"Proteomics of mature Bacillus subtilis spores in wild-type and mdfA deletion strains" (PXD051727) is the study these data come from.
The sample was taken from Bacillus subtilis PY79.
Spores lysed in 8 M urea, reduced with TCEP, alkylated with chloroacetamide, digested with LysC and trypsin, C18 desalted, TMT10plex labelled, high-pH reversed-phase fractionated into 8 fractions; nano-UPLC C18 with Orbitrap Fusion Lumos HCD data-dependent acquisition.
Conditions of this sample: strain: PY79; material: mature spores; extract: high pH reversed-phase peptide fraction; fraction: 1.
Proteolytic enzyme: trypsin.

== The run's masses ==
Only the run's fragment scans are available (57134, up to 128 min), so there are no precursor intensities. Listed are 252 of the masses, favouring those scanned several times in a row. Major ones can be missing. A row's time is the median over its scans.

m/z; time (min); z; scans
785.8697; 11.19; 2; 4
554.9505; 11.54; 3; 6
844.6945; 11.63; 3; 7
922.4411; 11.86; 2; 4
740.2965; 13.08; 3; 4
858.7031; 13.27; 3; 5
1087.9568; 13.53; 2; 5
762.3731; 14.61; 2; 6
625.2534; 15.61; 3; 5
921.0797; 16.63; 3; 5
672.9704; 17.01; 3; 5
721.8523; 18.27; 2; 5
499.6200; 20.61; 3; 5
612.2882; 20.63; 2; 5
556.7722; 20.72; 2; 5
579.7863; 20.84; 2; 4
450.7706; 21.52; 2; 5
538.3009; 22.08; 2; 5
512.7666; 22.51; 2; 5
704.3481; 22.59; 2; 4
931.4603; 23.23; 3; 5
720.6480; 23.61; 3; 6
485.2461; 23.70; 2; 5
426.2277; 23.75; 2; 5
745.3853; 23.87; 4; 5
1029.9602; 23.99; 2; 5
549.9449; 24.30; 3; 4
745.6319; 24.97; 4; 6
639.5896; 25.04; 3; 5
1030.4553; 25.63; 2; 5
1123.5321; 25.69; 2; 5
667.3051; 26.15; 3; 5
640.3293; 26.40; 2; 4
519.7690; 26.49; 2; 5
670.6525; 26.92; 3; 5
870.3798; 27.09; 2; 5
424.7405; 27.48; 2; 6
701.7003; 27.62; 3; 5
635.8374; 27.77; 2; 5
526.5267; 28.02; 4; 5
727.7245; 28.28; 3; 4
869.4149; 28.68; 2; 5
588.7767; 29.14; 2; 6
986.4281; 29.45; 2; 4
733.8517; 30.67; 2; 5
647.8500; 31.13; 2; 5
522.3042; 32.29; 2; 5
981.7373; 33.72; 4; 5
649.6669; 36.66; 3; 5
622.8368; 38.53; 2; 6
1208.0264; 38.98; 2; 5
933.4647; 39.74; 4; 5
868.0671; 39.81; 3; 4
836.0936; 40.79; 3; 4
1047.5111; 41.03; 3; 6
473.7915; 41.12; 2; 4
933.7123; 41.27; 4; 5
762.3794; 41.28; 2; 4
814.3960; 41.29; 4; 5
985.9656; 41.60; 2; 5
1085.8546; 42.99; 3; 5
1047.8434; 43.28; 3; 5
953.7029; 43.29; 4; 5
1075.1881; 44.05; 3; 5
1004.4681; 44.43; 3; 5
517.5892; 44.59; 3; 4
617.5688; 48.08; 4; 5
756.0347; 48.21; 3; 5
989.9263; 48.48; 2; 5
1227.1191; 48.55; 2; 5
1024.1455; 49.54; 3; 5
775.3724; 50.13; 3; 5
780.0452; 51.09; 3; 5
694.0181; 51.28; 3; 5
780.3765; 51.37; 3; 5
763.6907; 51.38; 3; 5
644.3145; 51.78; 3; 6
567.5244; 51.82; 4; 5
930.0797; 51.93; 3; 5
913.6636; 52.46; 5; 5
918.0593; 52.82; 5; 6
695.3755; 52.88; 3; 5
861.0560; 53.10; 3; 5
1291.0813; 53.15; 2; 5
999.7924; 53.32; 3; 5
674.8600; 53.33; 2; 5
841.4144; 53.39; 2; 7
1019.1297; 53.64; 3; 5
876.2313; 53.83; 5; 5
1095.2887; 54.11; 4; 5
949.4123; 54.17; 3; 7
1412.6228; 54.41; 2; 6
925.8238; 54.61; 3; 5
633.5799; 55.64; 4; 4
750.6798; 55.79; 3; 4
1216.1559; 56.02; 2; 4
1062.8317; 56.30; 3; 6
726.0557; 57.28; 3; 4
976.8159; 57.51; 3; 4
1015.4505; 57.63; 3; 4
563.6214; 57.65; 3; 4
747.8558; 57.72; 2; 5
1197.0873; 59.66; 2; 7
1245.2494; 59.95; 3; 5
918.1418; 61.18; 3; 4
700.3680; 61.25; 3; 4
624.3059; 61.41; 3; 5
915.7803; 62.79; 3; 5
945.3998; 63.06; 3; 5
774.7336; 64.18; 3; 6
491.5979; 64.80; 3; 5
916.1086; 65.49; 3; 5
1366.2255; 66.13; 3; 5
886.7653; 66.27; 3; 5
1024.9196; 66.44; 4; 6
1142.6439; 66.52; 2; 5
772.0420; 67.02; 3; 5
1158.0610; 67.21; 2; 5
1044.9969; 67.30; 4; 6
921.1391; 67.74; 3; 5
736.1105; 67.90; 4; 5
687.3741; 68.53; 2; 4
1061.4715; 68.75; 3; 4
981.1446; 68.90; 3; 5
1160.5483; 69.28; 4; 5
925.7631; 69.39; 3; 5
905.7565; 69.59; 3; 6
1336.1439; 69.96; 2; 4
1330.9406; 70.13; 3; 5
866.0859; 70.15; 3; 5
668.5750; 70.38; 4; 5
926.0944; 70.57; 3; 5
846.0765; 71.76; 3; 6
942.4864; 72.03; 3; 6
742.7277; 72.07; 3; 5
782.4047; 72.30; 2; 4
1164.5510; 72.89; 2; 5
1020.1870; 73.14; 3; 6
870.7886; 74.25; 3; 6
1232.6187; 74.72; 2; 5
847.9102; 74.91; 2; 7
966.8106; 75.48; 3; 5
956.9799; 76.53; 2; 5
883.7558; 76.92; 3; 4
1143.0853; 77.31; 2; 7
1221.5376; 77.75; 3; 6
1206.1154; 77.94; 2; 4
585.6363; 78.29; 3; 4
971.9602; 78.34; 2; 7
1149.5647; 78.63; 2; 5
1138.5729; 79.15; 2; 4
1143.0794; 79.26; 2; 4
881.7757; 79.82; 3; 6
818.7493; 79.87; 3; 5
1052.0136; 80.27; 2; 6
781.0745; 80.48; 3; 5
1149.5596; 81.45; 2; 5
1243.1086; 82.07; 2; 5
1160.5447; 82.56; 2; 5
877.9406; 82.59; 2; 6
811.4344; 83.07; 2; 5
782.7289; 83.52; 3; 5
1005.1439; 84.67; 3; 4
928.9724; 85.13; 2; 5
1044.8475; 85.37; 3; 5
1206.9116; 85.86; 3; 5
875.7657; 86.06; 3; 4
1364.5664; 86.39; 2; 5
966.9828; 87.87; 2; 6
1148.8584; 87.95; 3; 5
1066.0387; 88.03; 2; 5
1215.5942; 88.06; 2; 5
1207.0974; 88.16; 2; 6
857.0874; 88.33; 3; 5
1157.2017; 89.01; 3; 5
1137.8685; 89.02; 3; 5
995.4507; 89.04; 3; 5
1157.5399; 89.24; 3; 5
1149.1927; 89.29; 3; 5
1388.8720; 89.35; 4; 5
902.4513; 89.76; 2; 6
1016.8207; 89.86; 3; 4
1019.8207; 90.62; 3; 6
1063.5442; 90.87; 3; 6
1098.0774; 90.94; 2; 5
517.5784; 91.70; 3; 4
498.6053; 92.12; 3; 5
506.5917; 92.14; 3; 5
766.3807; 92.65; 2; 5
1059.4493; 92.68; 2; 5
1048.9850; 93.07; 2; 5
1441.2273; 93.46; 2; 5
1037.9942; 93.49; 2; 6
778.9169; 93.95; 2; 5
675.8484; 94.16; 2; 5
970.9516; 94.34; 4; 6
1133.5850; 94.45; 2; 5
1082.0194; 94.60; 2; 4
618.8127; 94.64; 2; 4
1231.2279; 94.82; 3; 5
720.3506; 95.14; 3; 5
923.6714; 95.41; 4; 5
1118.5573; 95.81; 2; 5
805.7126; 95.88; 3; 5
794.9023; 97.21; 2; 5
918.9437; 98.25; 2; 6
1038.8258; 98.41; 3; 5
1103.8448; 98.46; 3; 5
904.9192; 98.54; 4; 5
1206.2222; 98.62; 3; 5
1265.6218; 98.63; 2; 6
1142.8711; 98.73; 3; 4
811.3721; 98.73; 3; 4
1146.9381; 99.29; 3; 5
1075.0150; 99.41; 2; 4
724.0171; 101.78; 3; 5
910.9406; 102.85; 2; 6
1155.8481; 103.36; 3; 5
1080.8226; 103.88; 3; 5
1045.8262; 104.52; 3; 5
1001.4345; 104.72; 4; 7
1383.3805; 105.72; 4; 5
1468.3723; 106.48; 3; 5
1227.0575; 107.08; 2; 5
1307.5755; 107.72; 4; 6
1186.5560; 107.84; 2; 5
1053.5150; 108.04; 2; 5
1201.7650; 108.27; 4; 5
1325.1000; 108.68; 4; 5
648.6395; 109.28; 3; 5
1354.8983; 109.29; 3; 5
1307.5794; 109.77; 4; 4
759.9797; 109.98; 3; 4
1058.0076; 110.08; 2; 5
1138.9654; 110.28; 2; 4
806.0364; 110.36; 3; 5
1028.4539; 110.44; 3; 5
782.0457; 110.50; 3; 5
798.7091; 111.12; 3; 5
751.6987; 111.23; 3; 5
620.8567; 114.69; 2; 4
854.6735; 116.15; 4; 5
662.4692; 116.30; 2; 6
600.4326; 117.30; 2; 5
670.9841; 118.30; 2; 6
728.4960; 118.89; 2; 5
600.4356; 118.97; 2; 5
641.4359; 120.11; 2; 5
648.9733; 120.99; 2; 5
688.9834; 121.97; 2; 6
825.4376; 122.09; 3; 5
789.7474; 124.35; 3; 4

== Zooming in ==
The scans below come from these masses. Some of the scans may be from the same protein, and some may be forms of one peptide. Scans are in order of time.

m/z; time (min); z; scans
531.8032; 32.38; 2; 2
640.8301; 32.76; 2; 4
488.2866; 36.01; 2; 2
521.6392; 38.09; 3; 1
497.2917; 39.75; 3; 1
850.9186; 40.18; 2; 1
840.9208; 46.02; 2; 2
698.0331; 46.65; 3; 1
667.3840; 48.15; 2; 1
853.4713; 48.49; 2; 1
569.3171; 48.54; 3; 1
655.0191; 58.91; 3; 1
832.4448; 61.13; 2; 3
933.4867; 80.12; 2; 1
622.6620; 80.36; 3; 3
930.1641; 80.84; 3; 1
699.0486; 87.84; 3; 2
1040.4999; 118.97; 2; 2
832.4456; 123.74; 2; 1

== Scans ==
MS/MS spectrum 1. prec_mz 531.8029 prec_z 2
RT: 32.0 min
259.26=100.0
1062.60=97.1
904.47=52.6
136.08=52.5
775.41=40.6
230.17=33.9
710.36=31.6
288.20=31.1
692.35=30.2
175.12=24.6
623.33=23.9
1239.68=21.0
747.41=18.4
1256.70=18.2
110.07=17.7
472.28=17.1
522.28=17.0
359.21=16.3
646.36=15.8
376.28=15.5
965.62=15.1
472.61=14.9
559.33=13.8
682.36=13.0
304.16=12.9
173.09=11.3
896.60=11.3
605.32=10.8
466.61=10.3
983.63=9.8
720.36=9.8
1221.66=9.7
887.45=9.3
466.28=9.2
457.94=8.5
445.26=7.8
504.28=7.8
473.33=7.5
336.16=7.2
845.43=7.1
Proposed sequence: (+229.16)-LSESEIR
Match confidence: 90%
Source protein: Bifunctional ligase/repressor BirA (birA, P0CI75)
Ion assignments:
259.26=100.0 "unknown"
1062.60=97.1 "prec"
904.47=52.6 "unknown"
136.08=52.5 "unknown"
775.41=40.6 "b5"
230.17=33.9 "intact tag"
710.36=31.6 "unknown"
288.20=31.1 "y2"
692.35=30.2 "unknown"
175.12=24.6 "y1"
623.33=23.9 "unknown"
1239.68=21.0 "unknown"
747.41=18.4 "a5"
1256.70=18.2 "unknown"
110.07=17.7 "unknown"
472.28=17.1 "unknown"
522.28=17.0 "unknown"
359.21=16.3 "unknown"
646.36=15.8 "b4"
376.28=15.5 "unknown"
965.62=15.1 "unknown"
472.61=14.9 "unknown"
559.33=13.8 "b3"
682.36=13.0 "unknown"
304.16=12.9 "unknown"
173.09=11.3 "unknown"
896.60=11.3 "unknown"
605.32=10.8 "unknown"
466.61=10.3 "unknown"
983.63=9.8 "unknown"
720.36=9.8 "y6"
1221.66=9.7 "unknown"
887.45=9.3 "unknown"
466.28=9.2 "unknown"
457.94=8.5 "unknown"
445.26=7.8 "unknown"
504.28=7.8 "y4"
473.33=7.5 "unknown"
336.16=7.2 "unknown"
845.43=7.1 "unknown"

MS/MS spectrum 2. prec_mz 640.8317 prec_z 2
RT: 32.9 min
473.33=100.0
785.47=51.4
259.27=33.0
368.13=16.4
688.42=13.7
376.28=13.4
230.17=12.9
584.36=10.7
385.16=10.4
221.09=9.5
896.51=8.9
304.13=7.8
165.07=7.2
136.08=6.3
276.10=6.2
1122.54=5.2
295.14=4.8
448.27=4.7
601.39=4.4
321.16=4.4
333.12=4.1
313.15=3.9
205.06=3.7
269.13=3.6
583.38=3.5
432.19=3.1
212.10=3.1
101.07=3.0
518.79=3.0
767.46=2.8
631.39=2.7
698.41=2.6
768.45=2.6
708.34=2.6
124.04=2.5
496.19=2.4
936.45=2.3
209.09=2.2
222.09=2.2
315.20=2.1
Proposed sequence: (+229.16)-EGYEVEAVR
Match confidence: 90%
Source protein: Bifunctional ligase/repressor BirA (birA, P0CI75)
Ion assignments:
473.33=100.0 "unknown"
785.47=51.4 "unknown"
259.27=33.0 "unknown"
368.13=16.4 "unknown"
688.42=13.7 "unknown"
376.28=13.4 "unknown"
230.17=12.9 "intact tag"
584.36=10.7 "unknown"
385.16=10.4 "unknown"
221.09=9.5 "unknown"
896.51=8.9 "unknown"
304.13=7.8 "unknown"
165.07=7.2 "unknown"
136.08=6.3 "Y immonium"
276.10=6.2 "unknown"
1122.54=5.2 "unknown"
295.14=4.8 "unknown"
448.27=4.7 "unknown"
601.39=4.4 "unknown"
321.16=4.4 "unknown"
333.12=4.1 "unknown"
313.15=3.9 "unknown"
205.06=3.7 "unknown"
269.13=3.6 "unknown"
583.38=3.5 "unknown"
432.19=3.1 "unknown"
212.10=3.1 "unknown"
101.07=3.0 "unknown"
518.79=3.0 "unknown"
767.46=2.8 "unknown"
631.39=2.7 "unknown"
698.41=2.6 "unknown"
768.45=2.6 "unknown"
708.34=2.6 "b4"
124.04=2.5 "unknown"
496.19=2.4 "unknown"
936.45=2.3 "b6"
209.09=2.2 "unknown"
222.09=2.2 "unknown"
315.20=2.1 "unknown"

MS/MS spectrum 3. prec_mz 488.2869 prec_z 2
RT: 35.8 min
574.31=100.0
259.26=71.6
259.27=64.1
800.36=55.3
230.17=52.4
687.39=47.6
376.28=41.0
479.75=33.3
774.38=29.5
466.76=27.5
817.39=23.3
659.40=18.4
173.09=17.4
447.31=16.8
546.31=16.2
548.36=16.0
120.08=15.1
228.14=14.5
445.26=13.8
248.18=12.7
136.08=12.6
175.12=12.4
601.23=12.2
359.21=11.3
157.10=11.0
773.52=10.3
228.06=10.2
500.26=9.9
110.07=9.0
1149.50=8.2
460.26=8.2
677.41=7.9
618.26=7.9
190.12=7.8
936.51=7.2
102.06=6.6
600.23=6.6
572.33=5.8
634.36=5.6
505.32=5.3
Proposed sequence: (+229.16)-QTAGRGR isolated at M+1
Match confidence: 40%
Alternative assignments: something unlisted 60%
Source protein: Bifunctional ligase/repressor BirA (birA, P0CI75), if the peptide is right
Ion assignments:
574.31=100.0 "unknown"
259.26=71.6 "unknown"
259.27=64.1 "unknown"
800.36=55.3 "unknown"
230.17=52.4 "intact tag"
687.39=47.6 "unknown"
376.28=41.0 "unknown"
479.75=33.3 "unknown"
774.38=29.5 "unknown"
466.76=27.5 "unknown"
817.39=23.3 "unknown"
659.40=18.4 "unknown"
173.09=17.4 "unknown"
447.31=16.8 "unknown"
546.31=16.2 "unknown"
548.36=16.0 "unknown"
120.08=15.1 "unknown"
228.14=14.5 "unknown"
445.26=13.8 "y4"
248.18=12.7 "unknown"
136.08=12.6 "unknown"
175.12=12.4 "y1"
601.23=12.2 "unknown"
359.21=11.3 "unknown"
157.10=11.0 "unknown"
773.52=10.3 "unknown"
228.06=10.2 "unknown"
500.26=9.9 "unknown"
110.07=9.0 "unknown"
1149.50=8.2 "unknown"
460.26=8.2 "unknown"
677.41=7.9 "unknown"
618.26=7.9 "unknown"
190.12=7.8 "unknown"
936.51=7.2 "unknown"
102.06=6.6 "unknown"
600.23=6.6 "unknown"
572.33=5.8 "unknown"
634.36=5.6 "unknown"
505.32=5.3 "unknown"

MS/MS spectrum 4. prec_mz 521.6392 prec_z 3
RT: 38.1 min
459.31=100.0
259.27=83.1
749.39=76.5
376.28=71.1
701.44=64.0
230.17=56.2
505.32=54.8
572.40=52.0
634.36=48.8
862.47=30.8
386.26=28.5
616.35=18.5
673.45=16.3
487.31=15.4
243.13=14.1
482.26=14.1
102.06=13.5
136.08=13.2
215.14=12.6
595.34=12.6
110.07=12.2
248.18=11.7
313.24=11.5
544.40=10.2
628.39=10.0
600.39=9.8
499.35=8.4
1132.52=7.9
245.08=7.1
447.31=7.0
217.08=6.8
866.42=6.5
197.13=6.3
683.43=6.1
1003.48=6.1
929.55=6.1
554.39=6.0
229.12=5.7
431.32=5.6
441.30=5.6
Proposed sequence: TK(+229.16)LELDEEK(+229.16)
Match confidence: 99%
Source protein: Spore photoproduct lyase (splB, P37956)
Ion assignments:
459.31=100.0 "b2"
259.27=83.1 "unknown"
749.39=76.5 "y4"
376.28=71.1 "y1"
701.44=64.0 "b4"
230.17=56.2 "intact tag"
505.32=54.8 "y2"
572.40=52.0 "b3"
634.36=48.8 "y3"
862.47=30.8 "y5"
386.26=28.5 "unknown"
616.35=18.5 "y3-H2O"
673.45=16.3 "a4"
487.31=15.4 "y2-H2O"
243.13=14.1 "LE internal"
482.26=14.1 "unknown"
102.06=13.5 "E immonium"
136.08=13.2 "unknown"
215.14=12.6 "LE-CO internal"
595.34=12.6 "unknown"
110.07=12.2 "unknown"
248.18=11.7 "unknown"
313.24=11.5 "unknown"
544.40=10.2 "a3"
628.39=10.0 "unknown"
600.39=9.8 "K(+229.16)LE internal"
499.35=8.4 "unknown"
1132.52=7.9 "unknown"
245.08=7.1 "DE internal"
447.31=7.0 "unknown"
217.08=6.8 "DE-CO internal"
866.42=6.5 "unknown"
197.13=6.3 "unknown"
683.43=6.1 "b4-H2O"
1003.48=6.1 "unknown"
929.55=6.1 "b6"
554.39=6.0 "b3-H2O"
229.12=5.7 "LD internal"
431.32=5.6 "a2"
441.30=5.6 "b2-H2O"

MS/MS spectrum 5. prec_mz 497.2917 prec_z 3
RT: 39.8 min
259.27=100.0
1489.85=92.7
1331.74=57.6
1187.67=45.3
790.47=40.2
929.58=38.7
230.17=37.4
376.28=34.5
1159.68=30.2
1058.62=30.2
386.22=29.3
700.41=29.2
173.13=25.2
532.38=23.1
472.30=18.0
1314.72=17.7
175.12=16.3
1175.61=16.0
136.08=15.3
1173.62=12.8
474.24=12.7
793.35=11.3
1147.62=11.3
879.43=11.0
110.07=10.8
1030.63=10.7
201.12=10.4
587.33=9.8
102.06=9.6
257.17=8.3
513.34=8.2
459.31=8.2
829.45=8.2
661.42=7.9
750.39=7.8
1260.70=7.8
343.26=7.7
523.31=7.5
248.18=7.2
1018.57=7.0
Proposed sequence: (+229.16)-LELDEEK(+229.16)R
Match confidence: 99%
Source protein: Spore photoproduct lyase (splB, P37956)
Ion assignments:
259.27=100.0 "unknown"
1489.85=92.7 "unknown"
1331.74=57.6 "unknown"
1187.67=45.3 "unknown"
790.47=40.2 "y4"
929.58=38.7 "unknown"
230.17=37.4 "intact tag"
376.28=34.5 "unknown"
1159.68=30.2 "unknown"
1058.62=30.2 "unknown"
386.22=29.3 "unknown"
700.41=29.2 "b4"
173.13=25.2 "unknown"
532.38=23.1 "y2"
472.30=18.0 "b2"
1314.72=17.7 "unknown"
175.12=16.3 "y1"
1175.61=16.0 "unknown"
136.08=15.3 "unknown"
1173.62=12.8 "unknown"
474.24=12.7 "unknown"
793.35=11.3 "unknown"
1147.62=11.3 "y7"
879.43=11.0 "unknown"
110.07=10.8 "unknown"
1030.63=10.7 "unknown"
201.12=10.4 "unknown"
587.33=9.8 "unknown"
102.06=9.6 "E immonium"
257.17=8.3 "unknown"
513.34=8.2 "unknown"
459.31=8.2 "unknown"
829.45=8.2 "b5"
661.42=7.9 "y3"
750.39=7.8 "unknown"
1260.70=7.8 "unknown"
343.26=7.7 "b1"
523.31=7.5 "unknown"
248.18=7.2 "unknown"
1018.57=7.0 "y6"

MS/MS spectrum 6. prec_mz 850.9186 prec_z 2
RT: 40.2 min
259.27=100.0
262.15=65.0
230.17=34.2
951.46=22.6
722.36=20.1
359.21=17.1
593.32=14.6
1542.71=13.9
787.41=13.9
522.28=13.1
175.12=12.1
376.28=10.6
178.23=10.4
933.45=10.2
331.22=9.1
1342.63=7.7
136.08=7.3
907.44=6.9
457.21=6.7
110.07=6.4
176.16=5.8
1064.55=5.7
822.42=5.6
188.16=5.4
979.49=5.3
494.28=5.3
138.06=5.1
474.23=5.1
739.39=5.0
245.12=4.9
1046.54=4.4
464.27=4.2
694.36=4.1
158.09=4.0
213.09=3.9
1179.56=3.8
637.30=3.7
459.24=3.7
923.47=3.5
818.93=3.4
Proposed sequence: (+229.16)-EYAEQTIYPDSR
Match confidence: 99%
Source protein: Uracil-DNA glycosylase (ung, P39615)
Ion assignments:
259.27=100.0 "unknown"
262.15=65.0 "y2"
230.17=34.2 "intact tag"
951.46=22.6 "b6"
722.36=20.1 "b4"
359.21=17.1 "b1"
593.32=14.6 "b3"
1542.71=13.9 "unknown"
787.41=13.9 "unknown"
522.28=13.1 "b2"
175.12=12.1 "y1"
376.28=10.6 "unknown"
178.23=10.4 "unknown"
933.45=10.2 "b6-H2O"
331.22=9.1 "a1"
1342.63=7.7 "y11"
136.08=7.3 "Y immonium"
907.44=6.9 "unknown"
457.21=6.7 "y4-NH3"
110.07=6.4 "unknown"
176.16=5.8 "unknown"
1064.55=5.7 "b7"
822.42=5.6 "unknown"
188.16=5.4 "unknown"
979.49=5.3 "y8"
494.28=5.3 "a2"
138.06=5.1 "unknown"
474.23=5.1 "y4"
739.39=5.0 "unknown"
245.12=4.9 "y2-NH3"
1046.54=4.4 "b7-H2O"
464.27=4.2 "unknown"
694.36=4.1 "a4"
158.09=4.0 "y1-NH3"
213.09=3.9 "PD internal"
1179.56=3.8 "y10"
637.30=3.7 "y5"
459.24=3.7 "unknown"
923.47=3.5 "a6"
818.93=3.4 "unknown"

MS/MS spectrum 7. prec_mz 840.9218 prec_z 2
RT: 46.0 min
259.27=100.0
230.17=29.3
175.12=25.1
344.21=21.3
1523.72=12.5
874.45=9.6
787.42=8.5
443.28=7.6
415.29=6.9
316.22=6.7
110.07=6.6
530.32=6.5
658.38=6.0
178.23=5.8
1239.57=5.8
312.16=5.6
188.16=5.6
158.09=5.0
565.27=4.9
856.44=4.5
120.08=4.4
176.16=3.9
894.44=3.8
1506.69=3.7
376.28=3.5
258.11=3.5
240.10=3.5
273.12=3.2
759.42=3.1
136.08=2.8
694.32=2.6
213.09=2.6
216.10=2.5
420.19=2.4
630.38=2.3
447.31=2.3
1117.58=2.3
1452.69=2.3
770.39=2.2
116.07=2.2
Proposed sequence: (+229.16)-NVSQESIEQFDR
Match confidence: 99%
Source protein: Acetoin utilization protein AcuA (acuA, P39065)
Ion assignments:
259.27=100.0 "unknown"
230.17=29.3 "intact tag"
175.12=25.1 "y1"
344.21=21.3 "b1"
1523.72=12.5 "unknown"
874.45=9.6 "b6"
787.42=8.5 "b5"
443.28=7.6 "b2"
415.29=6.9 "a2"
316.22=6.7 "a1"
110.07=6.6 "unknown"
530.32=6.5 "b3"
658.38=6.0 "b4"
178.23=5.8 "unknown"
1239.57=5.8 "unknown"
312.16=5.6 "unknown"
188.16=5.6 "unknown"
158.09=5.0 "y1-NH3"
565.27=4.9 "y4"
856.44=4.5 "b6-H2O"
120.08=4.4 "F immonium"
176.16=3.9 "unknown"
894.44=3.8 "y7"
1506.69=3.7 "unknown"
376.28=3.5 "unknown"
258.11=3.5 "unknown"
240.10=3.5 "unknown"
273.12=3.2 "y2-NH3"
759.42=3.1 "a5"
136.08=2.8 "unknown"
694.32=2.6 "y5"
213.09=2.6 "unknown"
216.10=2.5 "unknown"
420.19=2.4 "y3-NH3"
630.38=2.3 "a4"
447.31=2.3 "unknown"
1117.58=2.3 "unknown"
1452.69=2.3 "unknown"
770.39=2.2 "b5-NH3"
116.07=2.2 "unknown"

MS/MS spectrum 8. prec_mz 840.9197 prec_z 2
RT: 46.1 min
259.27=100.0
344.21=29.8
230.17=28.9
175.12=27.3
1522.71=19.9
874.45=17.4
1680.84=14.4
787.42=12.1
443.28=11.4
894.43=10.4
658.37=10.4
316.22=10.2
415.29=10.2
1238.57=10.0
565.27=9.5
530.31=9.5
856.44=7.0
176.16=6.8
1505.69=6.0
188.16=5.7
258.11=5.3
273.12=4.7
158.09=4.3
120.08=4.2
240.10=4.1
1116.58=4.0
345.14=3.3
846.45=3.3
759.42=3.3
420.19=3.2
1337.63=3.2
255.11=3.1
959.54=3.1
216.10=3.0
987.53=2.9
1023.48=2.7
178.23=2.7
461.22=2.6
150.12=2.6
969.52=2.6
Same precursor as scan 7 and at about the same time. Shared peaks include scan 7's b2, b3, b4, b5, b6, y1, y4 and y7.
Proposed sequence: (+229.16)-NVSQESIEQFDR
Match confidence: 99%
Source protein: Acetoin utilization protein AcuA (acuA, P39065)
Ion assignments:
259.27=100.0 "unknown"
344.21=29.8 "b1"
230.17=28.9 "intact tag"
175.12=27.3 "y1"
1522.71=19.9 "unknown"
874.45=17.4 "b6"
1680.84=14.4 "prec"
787.42=12.1 "b5"
443.28=11.4 "b2"
894.43=10.4 "y7"
658.37=10.4 "b4"
316.22=10.2 "a1"
415.29=10.2 "a2"
1238.57=10.0 "y10"
565.27=9.5 "y4"
530.31=9.5 "b3"
856.44=7.0 "b6-H2O"
176.16=6.8 "unknown"
1505.69=6.0 "unknown"
188.16=5.7 "unknown"
258.11=5.3 "QE internal"
273.12=4.7 "y2-NH3"
158.09=4.3 "y1-NH3"
120.08=4.2 "F immonium"
240.10=4.1 "QE-H2O internal"
1116.58=4.0 "b8"
345.14=3.3 "SQE internal"
846.45=3.3 "a6"
759.42=3.3 "a5"
420.19=3.2 "y3-NH3"
1337.63=3.2 "y11"
255.11=3.1 "unknown"
959.54=3.1 "a7"
216.10=3.0 "SQ internal"
987.53=2.9 "b7"
1023.48=2.7 "y8"
178.23=2.7 "unknown"
461.22=2.6 "unknown"
150.12=2.6 "unknown"
969.52=2.6 "b7-H2O"

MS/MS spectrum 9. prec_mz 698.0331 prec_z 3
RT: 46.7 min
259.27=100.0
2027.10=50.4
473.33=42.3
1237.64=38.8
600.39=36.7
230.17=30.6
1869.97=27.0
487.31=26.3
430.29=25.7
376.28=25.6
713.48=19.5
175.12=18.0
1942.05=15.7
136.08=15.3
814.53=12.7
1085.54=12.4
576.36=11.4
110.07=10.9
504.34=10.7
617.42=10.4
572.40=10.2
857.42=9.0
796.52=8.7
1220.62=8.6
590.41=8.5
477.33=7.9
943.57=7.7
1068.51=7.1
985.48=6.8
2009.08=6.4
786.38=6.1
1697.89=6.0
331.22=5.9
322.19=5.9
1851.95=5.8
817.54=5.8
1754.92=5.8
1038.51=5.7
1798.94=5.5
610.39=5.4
Proposed sequence: (+229.16)-TVGILTEM(+15.99)QAEEDRVR
Match confidence: 99%
Source protein: Bifunctional ligase/repressor BirA (birA, P0CI75)
Ion assignments:
259.27=100.0 "unknown"
2027.10=50.4 "unknown"
473.33=42.3 "unknown"
1237.64=38.8 "unknown"
600.39=36.7 "b4"
230.17=30.6 "intact tag"
1869.97=27.0 "unknown"
487.31=26.3 "b3"
430.29=25.7 "b2"
376.28=25.6 "unknown"
713.48=19.5 "b5"
175.12=18.0 "y1"
1942.05=15.7 "unknown"
136.08=15.3 "unknown"
814.53=12.7 "b6"
1085.54=12.4 "y9-CH4SO"
576.36=11.4 "unknown"
110.07=10.9 "unknown"
504.34=10.7 "unknown"
617.42=10.4 "unknown"
572.40=10.2 "a4"
857.42=9.0 "y7-NH3"
796.52=8.7 "b6-H2O"
1220.62=8.6 "unknown"
590.41=8.5 "unknown"
477.33=7.9 "unknown"
943.57=7.7 "b7"
1068.51=7.1 "unknown"
985.48=6.8 "y8-NH3"
2009.08=6.4 "unknown"
786.38=6.1 "y6-NH3"
1697.89=6.0 "y15-CH4SO"
331.22=5.9 "b1"
322.19=5.9 "unknown"
1851.95=5.8 "unknown"
817.54=5.8 "unknown"
1754.92=5.8 "b14-CH4SO"
1038.51=5.7 "unknown"
1798.94=5.5 "unknown"
610.39=5.4 "unknown"

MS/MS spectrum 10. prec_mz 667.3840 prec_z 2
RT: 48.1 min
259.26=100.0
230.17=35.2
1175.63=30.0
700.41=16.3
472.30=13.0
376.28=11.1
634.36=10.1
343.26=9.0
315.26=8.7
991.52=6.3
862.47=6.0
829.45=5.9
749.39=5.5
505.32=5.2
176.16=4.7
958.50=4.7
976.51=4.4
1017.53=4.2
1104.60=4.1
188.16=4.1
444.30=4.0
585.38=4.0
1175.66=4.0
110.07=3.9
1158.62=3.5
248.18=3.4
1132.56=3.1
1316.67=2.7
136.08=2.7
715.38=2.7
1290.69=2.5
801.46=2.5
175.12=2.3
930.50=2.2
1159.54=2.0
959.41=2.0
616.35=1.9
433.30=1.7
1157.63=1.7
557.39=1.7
Relative to scan 5, this peptide measures about 156.10 Da lighter. The peaks in common include that scan's b1, b2, b4 and b5. Shifted by that mass: scan 5's y2 to 376.28 (y1 here), y3 to 505.32 (y2 here), y4 to 634.36 (y3 here), y6 to 862.47 (y5 here), y7 to 991.52 (y6 here).
Proposed sequence: (+229.16)-LELDEEK(+229.16)
Match confidence: 99%
Source protein: Spore photoproduct lyase (splB, P37956)
Ion assignments:
259.26=100.0 "unknown"
230.17=35.2 "intact tag"
1175.63=30.0 "unknown"
700.41=16.3 "b4"
472.30=13.0 "b2"
376.28=11.1 "y1"
634.36=10.1 "y3"
343.26=9.0 "b1"
315.26=8.7 "a1"
991.52=6.3 "y6"
862.47=6.0 "y5"
829.45=5.9 "b5"
749.39=5.5 "y4"
505.32=5.2 "y2"
176.16=4.7 "unknown"
958.50=4.7 "b6"
976.51=4.4 "unknown"
1017.53=4.2 "unknown"
1104.60=4.1 "unknown"
188.16=4.1 "unknown"
444.30=4.0 "a2"
585.38=4.0 "b3"
1175.66=4.0 "unknown"
110.07=3.9 "unknown"
1158.62=3.5 "unknown"
248.18=3.4 "unknown"
1132.56=3.1 "unknown"
1316.67=2.7 "unknown"
136.08=2.7 "unknown"
715.38=2.7 "unknown"
1290.69=2.5 "unknown"
801.46=2.5 "a5"
175.12=2.3 "unknown"
930.50=2.2 "a6"
1159.54=2.0 "unknown"
959.41=2.0 "unknown"
616.35=1.9 "y3-H2O"
433.30=1.7 "unknown"
1157.63=1.7 "unknown"
557.39=1.7 "a3"

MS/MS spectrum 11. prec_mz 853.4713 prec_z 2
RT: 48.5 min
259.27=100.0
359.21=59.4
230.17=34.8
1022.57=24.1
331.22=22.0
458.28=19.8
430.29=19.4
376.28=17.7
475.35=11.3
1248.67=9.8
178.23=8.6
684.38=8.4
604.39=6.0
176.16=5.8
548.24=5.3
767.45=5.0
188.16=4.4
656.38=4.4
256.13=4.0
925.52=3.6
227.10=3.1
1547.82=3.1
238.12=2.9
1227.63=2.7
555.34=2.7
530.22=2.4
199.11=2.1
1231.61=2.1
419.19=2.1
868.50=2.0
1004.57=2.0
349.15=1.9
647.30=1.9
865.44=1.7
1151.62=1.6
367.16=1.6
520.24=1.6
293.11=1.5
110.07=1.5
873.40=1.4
Proposed sequence: (+229.16)-EVPEPGTYEVK(+229.16)
Match confidence: 99%
Source protein: Intracellular proteinase inhibitor (ipi, P39804)
Ion assignments:
259.27=100.0 "unknown"
359.21=59.4 "b1"
230.17=34.8 "intact tag"
1022.57=24.1 "y7"
331.22=22.0 "a1"
458.28=19.8 "b2"
430.29=19.4 "a2"
376.28=17.7 "y1"
475.35=11.3 "y2"
1248.67=9.8 "y9"
178.23=8.6 "unknown"
684.38=8.4 "b4"
604.39=6.0 "y3"
176.16=5.8 "unknown"
548.24=5.3 "PGTYE internal"
767.45=5.0 "y4"
188.16=4.4 "unknown"
656.38=4.4 "a4"
256.13=4.0 "PGT internal"
925.52=3.6 "y6"
227.10=3.1 "PE internal"
1547.82=3.1 "unknown"
238.12=2.9 "PGT-H2O internal"
1227.63=2.7 "unknown"
555.34=2.7 "b3"
530.22=2.4 "unknown"
199.11=2.1 "PE-CO internal"
1231.61=2.1 "b9"
419.19=2.1 "PGTY internal"
868.50=2.0 "y5"
1004.57=2.0 "y7-H2O"
349.15=1.9 "unknown"
647.30=1.9 "PGTYEV internal"
865.44=1.7 "unknown"
1151.62=1.6 "y8"
367.16=1.6 "unknown"
520.24=1.6 "unknown"
293.11=1.5 "YE internal"
110.07=1.5 "unknown"
873.40=1.4 "unknown"

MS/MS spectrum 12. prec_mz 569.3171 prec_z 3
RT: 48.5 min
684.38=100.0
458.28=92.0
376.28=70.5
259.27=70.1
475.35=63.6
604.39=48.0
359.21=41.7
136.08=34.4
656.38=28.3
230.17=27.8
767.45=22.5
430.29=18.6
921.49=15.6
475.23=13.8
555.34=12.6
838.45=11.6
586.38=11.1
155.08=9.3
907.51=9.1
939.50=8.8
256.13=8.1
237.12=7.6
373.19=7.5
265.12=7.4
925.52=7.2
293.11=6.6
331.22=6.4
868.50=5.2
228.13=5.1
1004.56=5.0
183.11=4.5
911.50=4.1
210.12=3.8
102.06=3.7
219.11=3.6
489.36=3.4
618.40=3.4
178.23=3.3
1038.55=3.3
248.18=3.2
Same neutral mass as scan 11, in a different charge state and at about the same time. Shared peaks include that scan's b3, b4, y1, y2, y3, y4, y5 and y6.
Proposed sequence: (+229.16)-EVPEPGTYEVK(+229.16)
Match confidence: 99%
Source protein: Intracellular proteinase inhibitor (ipi, P39804)
Ion assignments:
684.38=100.0 "b4"
458.28=92.0 "b2"
376.28=70.5 "y1"
259.27=70.1 "unknown"
475.35=63.6 "y2"
604.39=48.0 "y3"
359.21=41.7 "b1"
136.08=34.4 "Y immonium"
656.38=28.3 "a4"
230.17=27.8 "intact tag"
767.45=22.5 "y4"
430.29=18.6 "a2"
921.49=15.6 "b7-H2O"
475.23=13.8 "unknown"
555.34=12.6 "b3"
838.45=11.6 "b6"
586.38=11.1 "y3-H2O"
155.08=9.3 "PG internal"
907.51=9.1 "y6-H2O"
939.50=8.8 "b7"
256.13=8.1 "PGT internal"
237.12=7.6 "TY-CO internal"
373.19=7.5 "unknown"
265.12=7.4 "TY internal"
925.52=7.2 "y6"
293.11=6.6 "YE internal"
331.22=6.4 "a1"
868.50=5.2 "y5"
228.13=5.1 "unknown"
1004.56=5.0 "y7-H2O"
183.11=4.5 "unknown"
911.50=4.1 "a7"
210.12=3.8 "unknown"
102.06=3.7 "E immonium"
219.11=3.6 "unknown"
489.36=3.4 "unknown"
618.40=3.4 "unknown"
178.23=3.3 "unknown"
1038.55=3.3 "unknown"
248.18=3.2 "unknown"

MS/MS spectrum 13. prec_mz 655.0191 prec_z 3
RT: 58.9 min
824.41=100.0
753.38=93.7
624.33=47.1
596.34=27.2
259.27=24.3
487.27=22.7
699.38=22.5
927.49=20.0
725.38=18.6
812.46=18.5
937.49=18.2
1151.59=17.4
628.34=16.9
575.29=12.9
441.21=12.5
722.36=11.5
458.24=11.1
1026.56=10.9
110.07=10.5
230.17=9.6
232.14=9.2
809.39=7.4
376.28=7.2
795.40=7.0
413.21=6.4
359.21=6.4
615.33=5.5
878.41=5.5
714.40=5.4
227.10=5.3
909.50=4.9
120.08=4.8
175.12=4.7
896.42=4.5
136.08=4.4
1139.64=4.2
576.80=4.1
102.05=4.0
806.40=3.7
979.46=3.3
Proposed sequence: (+229.16)-EQHEALVDIAGLPEGR
Match confidence: 99%
Source protein: Acetoin utilization protein AcuA (acuA, P39065)
Ion assignments:
824.41=100.0 "b5"
753.38=93.7 "b4"
624.33=47.1 "b3"
596.34=27.2 "a3"
259.27=24.3 "unknown"
487.27=22.7 "b2"
699.38=22.5 "y7"
927.49=20.0 "y9"
725.38=18.6 "a4"
812.46=18.5 "y8"
937.49=18.2 "b6"
1151.59=17.4 "b8"
628.34=16.9 "y6"
575.29=12.9 "unknown"
441.21=12.5 "y4-NH3"
722.36=11.5 "unknown"
458.24=11.1 "y4"
1026.56=10.9 "y10"
110.07=10.5 "H immonium"
230.17=9.6 "intact tag"
232.14=9.2 "y2"
809.39=7.4 "unknown"
376.28=7.2 "unknown"
795.40=7.0 "unknown"
413.21=6.4 "unknown"
359.21=6.4 "b1"
615.33=5.5 "unknown"
878.41=5.5 "unknown"
714.40=5.4 "unknown"
227.10=5.3 "PE internal"
909.50=4.9 "a6"
120.08=4.8 "unknown"
175.12=4.7 "y1"
896.42=4.5 "unknown"
136.08=4.4 "unknown"
1139.64=4.2 "y11"
576.80=4.1 "unknown"
102.05=4.0 "E immonium"
806.40=3.7 "b5-H2O"
979.46=3.3 "unknown"

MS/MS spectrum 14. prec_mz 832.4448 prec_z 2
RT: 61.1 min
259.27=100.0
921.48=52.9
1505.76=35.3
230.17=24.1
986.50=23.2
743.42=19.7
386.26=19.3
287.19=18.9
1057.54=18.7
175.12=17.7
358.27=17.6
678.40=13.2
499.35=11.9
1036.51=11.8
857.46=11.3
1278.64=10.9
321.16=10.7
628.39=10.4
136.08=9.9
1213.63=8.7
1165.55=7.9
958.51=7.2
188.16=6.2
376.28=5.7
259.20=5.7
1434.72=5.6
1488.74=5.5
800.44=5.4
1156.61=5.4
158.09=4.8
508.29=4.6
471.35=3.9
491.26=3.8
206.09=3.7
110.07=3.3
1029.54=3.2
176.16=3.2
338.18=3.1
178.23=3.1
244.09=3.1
Proposed sequence: (+229.16)-RLEDGNIEYIGR
Match confidence: 90%
Source protein: Plipastatin synthase subunit D (ppsD, P94459)
Ion assignments:
259.27=100.0 "unknown"
921.48=52.9 "y8"
1505.76=35.3 "unknown"
230.17=24.1 "intact tag"
986.50=23.2 "unknown"
743.42=19.7 "unknown"
386.26=19.3 "unknown"
287.19=18.9 "unknown"
1057.54=18.7 "unknown"
175.12=17.7 "y1"
358.27=17.6 "unknown"
678.40=13.2 "unknown"
499.35=11.9 "unknown"
1036.51=11.8 "y9"
857.46=11.3 "unknown"
1278.64=10.9 "y11"
321.16=10.7 "unknown"
628.39=10.4 "unknown"
136.08=9.9 "Y immonium"
1213.63=8.7 "unknown"
1165.55=7.9 "y10"
958.51=7.2 "unknown"
188.16=6.2 "unknown"
376.28=5.7 "unknown"
259.20=5.7 "unknown"
1434.72=5.6 "unknown"
1488.74=5.5 "unknown"
800.44=5.4 "unknown"
1156.61=5.4 "b8"
158.09=4.8 "y1-NH3"
508.29=4.6 "y4"
471.35=3.9 "unknown"
491.26=3.8 "y4-NH3"
206.09=3.7 "unknown"
110.07=3.3 "unknown"
1029.54=3.2 "unknown"
176.16=3.2 "unknown"
338.18=3.1 "unknown"
178.23=3.1 "unknown"
244.09=3.1 "unknown"

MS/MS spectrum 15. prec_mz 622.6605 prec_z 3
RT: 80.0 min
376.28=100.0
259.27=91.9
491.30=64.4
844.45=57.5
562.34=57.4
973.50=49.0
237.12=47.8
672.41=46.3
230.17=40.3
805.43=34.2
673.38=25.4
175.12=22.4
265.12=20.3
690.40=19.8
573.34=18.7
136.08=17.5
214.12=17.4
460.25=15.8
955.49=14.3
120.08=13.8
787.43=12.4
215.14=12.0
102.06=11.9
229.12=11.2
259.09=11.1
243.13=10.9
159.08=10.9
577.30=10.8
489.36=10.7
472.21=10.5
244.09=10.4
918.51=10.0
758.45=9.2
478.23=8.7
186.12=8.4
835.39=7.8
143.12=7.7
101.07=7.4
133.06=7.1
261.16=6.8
Proposed sequence: TYVNVEEILDQADK(+229.16)
Match confidence: 99%
Source protein: Spore photoproduct lyase (splB, P37956)
Ion assignments:
376.28=100.0 "y1"
259.27=91.9 "unknown"
491.30=64.4 "y2"
844.45=57.5 "unknown"
562.34=57.4 "y3"
973.50=49.0 "unknown"
237.12=47.8 "a2"
672.41=46.3 "unknown"
230.17=40.3 "intact tag"
805.43=34.2 "y5"
673.38=25.4 "y4-NH3"
175.12=22.4 "unknown"
265.12=20.3 "b2"
690.40=19.8 "y4"
573.34=18.7 "unknown"
136.08=17.5 "Y immonium"
214.12=17.4 "VN internal"
460.25=15.8 "unknown"
955.49=14.3 "unknown"
120.08=13.8 "unknown"
787.43=12.4 "unknown"
215.14=12.0 "EI-CO internal"
102.06=11.9 "E immonium"
229.12=11.2 "VE internal"
259.09=11.1 "EE internal"
243.13=10.9 "EI internal"
159.08=10.9 "unknown"
577.30=10.8 "b5"
489.36=10.7 "unknown"
472.21=10.5 "NVEE internal"
244.09=10.4 "DQ internal"
918.51=10.0 "y6"
758.45=9.2 "unknown"
478.23=8.7 "b4"
186.12=8.4 "VN-CO internal"
835.39=7.8 "b7"
143.12=7.7 "unknown"
101.07=7.4 "Q immonium"
133.06=7.1 "unknown"
261.16=6.8 "unknown"

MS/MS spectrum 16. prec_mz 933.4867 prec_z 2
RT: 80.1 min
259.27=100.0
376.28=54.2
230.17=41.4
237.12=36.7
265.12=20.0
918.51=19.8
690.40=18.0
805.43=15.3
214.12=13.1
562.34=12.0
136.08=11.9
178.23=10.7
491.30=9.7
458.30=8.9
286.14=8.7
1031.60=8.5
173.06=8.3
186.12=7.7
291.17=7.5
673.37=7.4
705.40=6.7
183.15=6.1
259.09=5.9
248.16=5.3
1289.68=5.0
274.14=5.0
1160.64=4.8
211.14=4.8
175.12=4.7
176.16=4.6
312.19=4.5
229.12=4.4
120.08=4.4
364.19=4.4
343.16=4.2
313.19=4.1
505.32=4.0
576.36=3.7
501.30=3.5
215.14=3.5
Same neutral mass as scan 15, at another charge and at about the same time. Recurring here: that scan's b2, y1, y2, y3, y4, y5 and y6.
Proposed sequence: TYVNVEEILDQADK(+229.16)
Match confidence: 99%
Source protein: Spore photoproduct lyase (splB, P37956)
Ion assignments:
259.27=100.0 "unknown"
376.28=54.2 "y1"
230.17=41.4 "intact tag"
237.12=36.7 "a2"
265.12=20.0 "b2"
918.51=19.8 "y6"
690.40=18.0 "y4"
805.43=15.3 "y5"
214.12=13.1 "VN internal"
562.34=12.0 "y3"
136.08=11.9 "Y immonium"
178.23=10.7 "unknown"
491.30=9.7 "y2"
458.30=8.9 "unknown"
286.14=8.7 "unknown"
1031.60=8.5 "y7"
173.06=8.3 "unknown"
186.12=7.7 "VN-CO internal"
291.17=7.5 "unknown"
673.37=7.4 "y4-NH3"
705.40=6.7 "unknown"
183.15=6.1 "unknown"
259.09=5.9 "EE internal"
248.16=5.3 "unknown"
1289.68=5.0 "y9"
274.14=5.0 "unknown"
1160.64=4.8 "y8"
211.14=4.8 "unknown"
175.12=4.7 "unknown"
176.16=4.6 "unknown"
312.19=4.5 "unknown"
229.12=4.4 "VE internal"
120.08=4.4 "unknown"
364.19=4.4 "b3"
343.16=4.2 "NVE internal"
313.19=4.1 "VNV internal"
505.32=4.0 "unknown"
576.36=3.7 "unknown"
501.30=3.5 "unknown"
215.14=3.5 "unknown"

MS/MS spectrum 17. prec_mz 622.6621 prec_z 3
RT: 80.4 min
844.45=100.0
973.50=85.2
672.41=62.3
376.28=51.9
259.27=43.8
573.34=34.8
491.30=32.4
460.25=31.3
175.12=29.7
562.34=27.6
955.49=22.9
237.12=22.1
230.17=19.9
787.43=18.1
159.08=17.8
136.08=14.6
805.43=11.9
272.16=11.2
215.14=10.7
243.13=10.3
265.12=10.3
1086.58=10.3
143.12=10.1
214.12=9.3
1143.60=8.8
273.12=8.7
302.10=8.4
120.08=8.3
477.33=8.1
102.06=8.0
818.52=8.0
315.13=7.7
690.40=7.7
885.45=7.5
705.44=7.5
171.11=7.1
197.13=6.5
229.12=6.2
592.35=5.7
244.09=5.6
The same precursor as scan 15 and at about the same time. Recurring here: scan 15's b2, y1, y2, y3, y4 and y5.
Proposed sequence: TYVNVEEILDQADK(+229.16)
Match confidence: 90%
Source protein: Spore photoproduct lyase (splB, P37956)
Ion assignments:
844.45=100.0 "unknown"
973.50=85.2 "unknown"
672.41=62.3 "unknown"
376.28=51.9 "y1"
259.27=43.8 "unknown"
573.34=34.8 "unknown"
491.30=32.4 "y2"
460.25=31.3 "unknown"
175.12=29.7 "unknown"
562.34=27.6 "y3"
955.49=22.9 "unknown"
237.12=22.1 "a2"
230.17=19.9 "intact tag"
787.43=18.1 "unknown"
159.08=17.8 "unknown"
136.08=14.6 "Y immonium"
805.43=11.9 "y5"
272.16=11.2 "unknown"
215.14=10.7 "unknown"
243.13=10.3 "unknown"
265.12=10.3 "b2"
1086.58=10.3 "unknown"
143.12=10.1 "unknown"
214.12=9.3 "unknown"
1143.60=8.8 "y8-NH3"
273.12=8.7 "unknown"
302.10=8.4 "unknown"
120.08=8.3 "unknown"
477.33=8.1 "unknown"
102.06=8.0 "E immonium"
818.52=8.0 "unknown"
315.13=7.7 "DQA internal"
690.40=7.7 "y4"
885.45=7.5 "unknown"
705.44=7.5 "unknown"
171.11=7.1 "unknown"
197.13=6.5 "unknown"
229.12=6.2 "unknown"
592.35=5.7 "unknown"
244.09=5.6 "unknown"

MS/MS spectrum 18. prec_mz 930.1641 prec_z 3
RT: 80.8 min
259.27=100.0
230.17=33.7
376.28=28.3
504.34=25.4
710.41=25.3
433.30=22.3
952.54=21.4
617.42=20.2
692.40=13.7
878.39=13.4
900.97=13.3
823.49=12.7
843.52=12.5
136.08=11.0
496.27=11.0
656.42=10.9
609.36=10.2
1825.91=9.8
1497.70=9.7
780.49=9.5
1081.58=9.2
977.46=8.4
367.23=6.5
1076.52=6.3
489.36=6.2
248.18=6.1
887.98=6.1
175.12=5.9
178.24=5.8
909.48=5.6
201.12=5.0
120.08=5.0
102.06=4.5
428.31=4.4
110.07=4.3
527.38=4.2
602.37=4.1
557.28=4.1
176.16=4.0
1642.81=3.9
Proposed sequence: (+229.16)-M(+15.99)EN(+0.98)QEVVLSIDAIQEPEQIK(+229.16)
Match confidence: 65%
Alternative assignments: (+229.16)-M(+15.99)ENQ(+0.98)EVVLSIDAIQEPEQIK(+229.16) 20%; something unlisted 15%
The doubt is over which residue is modified.
Source protein: Intracellular proteinase inhibitor (ipi, P39804)
Ion assignments (best match):
259.27=100.0 "unknown"
230.17=33.7 "intact tag"
376.28=28.3 "y1"
504.34=25.4 "unknown"
710.41=25.3 "unknown"
433.30=22.3 "unknown"
952.54=21.4 "unknown"
617.42=20.2 "y3"
692.40=13.7 "unknown"
878.39=13.4 "b5"
900.97=13.3 "unknown"
823.49=12.7 "unknown"
843.52=12.5 "y5"
136.08=11.0 "unknown"
496.27=11.0 "unknown"
656.42=10.9 "unknown"
609.36=10.2 "unknown"
1825.91=9.8 "unknown"
1497.70=9.7 "unknown"
780.49=9.5 "unknown"
1081.58=9.2 "unknown"
977.46=8.4 "b6"
367.23=6.5 "unknown"
1076.52=6.3 "b7"
489.36=6.2 "y2"
248.18=6.1 "unknown"
887.98=6.1 "unknown"
175.12=5.9 "unknown"
178.24=5.8 "unknown"
909.48=5.6 "unknown"
201.12=5.0 "unknown"
120.08=5.0 "unknown"
102.06=4.5 "E immonium"
428.31=4.4 "unknown"
110.07=4.3 "unknown"
527.38=4.2 "unknown"
602.37=4.1 "unknown"
557.28=4.1 "b3-CH4SO"
176.16=4.0 "unknown"
1642.81=3.9 "unknown"

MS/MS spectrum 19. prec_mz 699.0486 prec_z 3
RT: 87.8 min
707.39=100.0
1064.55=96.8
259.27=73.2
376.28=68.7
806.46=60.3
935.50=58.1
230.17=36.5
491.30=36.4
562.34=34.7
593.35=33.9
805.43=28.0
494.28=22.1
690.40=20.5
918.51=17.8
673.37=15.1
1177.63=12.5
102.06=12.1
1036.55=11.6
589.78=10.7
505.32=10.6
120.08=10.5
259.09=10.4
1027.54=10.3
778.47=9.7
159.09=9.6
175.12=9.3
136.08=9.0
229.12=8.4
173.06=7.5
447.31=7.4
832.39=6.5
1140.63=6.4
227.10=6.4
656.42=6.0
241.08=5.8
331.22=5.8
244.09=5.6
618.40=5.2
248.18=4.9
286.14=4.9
Compared with scan 17, the neutral mass is about 229.16 Da heavier. Shared peaks include that scan's y1, y2, y3, y4 and y5. Shifted by that mass: scan 17's b2 to 494.28.
Proposed sequence: (+229.16)-TYVNVEEILDQADK(+229.16)
Match confidence: 99%
Source protein: Spore photoproduct lyase (splB, P37956)
Ion assignments:
707.39=100.0 "b4"
1064.55=96.8 "b7"
259.27=73.2 "unknown"
376.28=68.7 "y1"
806.46=60.3 "b5"
935.50=58.1 "b6"
230.17=36.5 "intact tag"
491.30=36.4 "y2"
562.34=34.7 "y3"
593.35=33.9 "b3"
805.43=28.0 "y5"
494.28=22.1 "b2"
690.40=20.5 "y4"
918.51=17.8 "y6"
673.37=15.1 "y4-NH3"
1177.63=12.5 "b8"
102.06=12.1 "E immonium"
1036.55=11.6 "a7"
589.78=10.7 "unknown"
505.32=10.6 "unknown"
120.08=10.5 "unknown"
259.09=10.4 "EE internal"
1027.54=10.3 "unknown"
778.47=9.7 "a5"
159.09=9.6 "unknown"
175.12=9.3 "unknown"
136.08=9.0 "Y immonium"
229.12=8.4 "VE internal"
173.06=7.5 "unknown"
447.31=7.4 "unknown"
832.39=6.5 "unknown"
1140.63=6.4 "unknown"
227.10=6.4 "unknown"
656.42=6.0 "unknown"
241.08=5.8 "EE-H2O internal"
331.22=5.8 "b1"
244.09=5.6 "DQ internal"
618.40=5.2 "unknown"
248.18=4.9 "unknown"
286.14=4.9 "unknown"

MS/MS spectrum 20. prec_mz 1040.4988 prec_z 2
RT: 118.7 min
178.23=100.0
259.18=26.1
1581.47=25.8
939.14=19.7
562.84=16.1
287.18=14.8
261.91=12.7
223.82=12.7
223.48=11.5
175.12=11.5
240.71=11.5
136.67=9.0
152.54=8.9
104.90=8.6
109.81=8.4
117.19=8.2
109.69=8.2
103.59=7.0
Proposed sequence: unidentified

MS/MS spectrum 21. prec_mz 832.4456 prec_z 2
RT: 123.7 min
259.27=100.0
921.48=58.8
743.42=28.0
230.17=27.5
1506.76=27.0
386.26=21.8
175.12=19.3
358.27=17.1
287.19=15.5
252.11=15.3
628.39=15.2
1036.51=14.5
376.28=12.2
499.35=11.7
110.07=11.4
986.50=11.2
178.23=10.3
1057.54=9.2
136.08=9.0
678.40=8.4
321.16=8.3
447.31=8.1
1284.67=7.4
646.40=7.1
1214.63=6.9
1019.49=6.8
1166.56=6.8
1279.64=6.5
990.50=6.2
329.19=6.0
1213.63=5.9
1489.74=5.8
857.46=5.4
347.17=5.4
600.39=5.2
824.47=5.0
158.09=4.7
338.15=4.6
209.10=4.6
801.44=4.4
The same precursor as scan 14, but 63 min later. Shared peaks include scan 14's y1, y8 and y9.
Proposed sequence: (+229.16)-RLEDGNIEYIGR
Match confidence: 55%
Alternative assignments: (+229.16)-VALDDGEVVGFSAR 15%; something unlisted 30%
More than one peptide fits the precursor and some of the fragments.
Source protein: Plipastatin synthase subunit D (ppsD, P94459), if the peptide is right
Ion assignments (best match):
259.27=100.0 "unknown"
921.48=58.8 "y8"
743.42=28.0 "b4"
230.17=27.5 "intact tag"
1506.76=27.0 "unknown"
386.26=21.8 "unknown"
175.12=19.3 "y1"
358.27=17.1 "unknown"
287.19=15.5 "unknown"
252.11=15.3 "unknown"
628.39=15.2 "b3"
1036.51=14.5 "y9"
376.28=12.2 "unknown"
499.35=11.7 "b2"
110.07=11.4 "unknown"
986.50=11.2 "unknown"
178.23=10.3 "unknown"
1057.54=9.2 "unknown"
136.08=9.0 "Y immonium"
678.40=8.4 "unknown"
321.16=8.3 "unknown"
447.31=8.1 "unknown"
1284.67=7.4 "unknown"
646.40=7.1 "unknown"
1214.63=6.9 "unknown"
1019.49=6.8 "y9-NH3"
1166.56=6.8 "unknown"
1279.64=6.5 "unknown"
990.50=6.2 "unknown"
329.19=6.0 "unknown"
1213.63=5.9 "unknown"
1489.74=5.8 "unknown"
857.46=5.4 "unknown"
347.17=5.4 "unknown"
600.39=5.2 "a3"
824.47=5.0 "unknown"
158.09=4.7 "y1-NH3"
338.15=4.6 "unknown"
209.10=4.6 "unknown"
801.44=4.4 "unknown"

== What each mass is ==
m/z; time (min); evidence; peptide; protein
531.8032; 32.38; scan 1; (+229.16)-LSESEIR; birA
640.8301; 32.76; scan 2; (+229.16)-EGYEVEAVR; birA
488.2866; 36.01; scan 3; (+229.16)-QTAGRGR isolated at M+1 (only a guess); birA, if the peptide is right
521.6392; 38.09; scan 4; TK(+229.16)LELDEEK(+229.16); splB
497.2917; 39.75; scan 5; (+229.16)-LELDEEK(+229.16)R; splB
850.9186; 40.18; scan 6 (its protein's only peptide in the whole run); (+229.16)-EYAEQTIYPDSR; ung (rests on one peptide)
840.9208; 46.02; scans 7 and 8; (+229.16)-NVSQESIEQFDR; acuA
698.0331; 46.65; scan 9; (+229.16)-TVGILTEM(+15.99)QAEEDRVR; birA
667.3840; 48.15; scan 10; (+229.16)-LELDEEK(+229.16); splB
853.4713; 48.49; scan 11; (+229.16)-EVPEPGTYEVK(+229.16); ipi
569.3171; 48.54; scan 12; (+229.16)-EVPEPGTYEVK(+229.16); ipi
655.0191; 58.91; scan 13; (+229.16)-EQHEALVDIAGLPEGR; acuA
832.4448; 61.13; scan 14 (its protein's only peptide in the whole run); (+229.16)-RLEDGNIEYIGR; ppsD (rests on one peptide)
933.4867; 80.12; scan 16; TYVNVEEILDQADK(+229.16); splB
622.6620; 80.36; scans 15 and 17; TYVNVEEILDQADK(+229.16); splB
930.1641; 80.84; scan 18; (+229.16)-M(+15.99)EN(+0.98)QEVVLSIDAIQEPEQIK(+229.16) (site uncertain); ipi
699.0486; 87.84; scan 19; (+229.16)-TYVNVEEILDQADK(+229.16); splB
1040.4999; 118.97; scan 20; not assigned; -
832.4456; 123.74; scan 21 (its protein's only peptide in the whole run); (+229.16)-RLEDGNIEYIGR (uncertain); ppsD, if the peptide is right (rests on one peptide)

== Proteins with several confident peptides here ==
- Scans 1, 2 and 9: 3 peptides of Bifunctional ligase/repressor BirA (birA, P0CI75). These scans cover residues 47-55, 68-74 and 190-205 of its 325 residues. Scan 3 may belong here too.
- Scans 4, 5, 10, 15, 16, 17 and 19: 4 peptides of Spore photoproduct lyase (splB, P37956). These scans cover residues 112-125 and 290-299 of its 342 residues.
- Scans 7, 8 and 13: 2 peptides of Acetoin utilization protein AcuA (acuA, P39065). These scans cover residues 47-62 and 190-201 of its 210 residues.
- Scans 11, 12 and 18: 2 peptides of Intracellular proteinase inhibitor (ipi, P39804). These scans cover residues 1-20 and 87-97 of its 119 residues.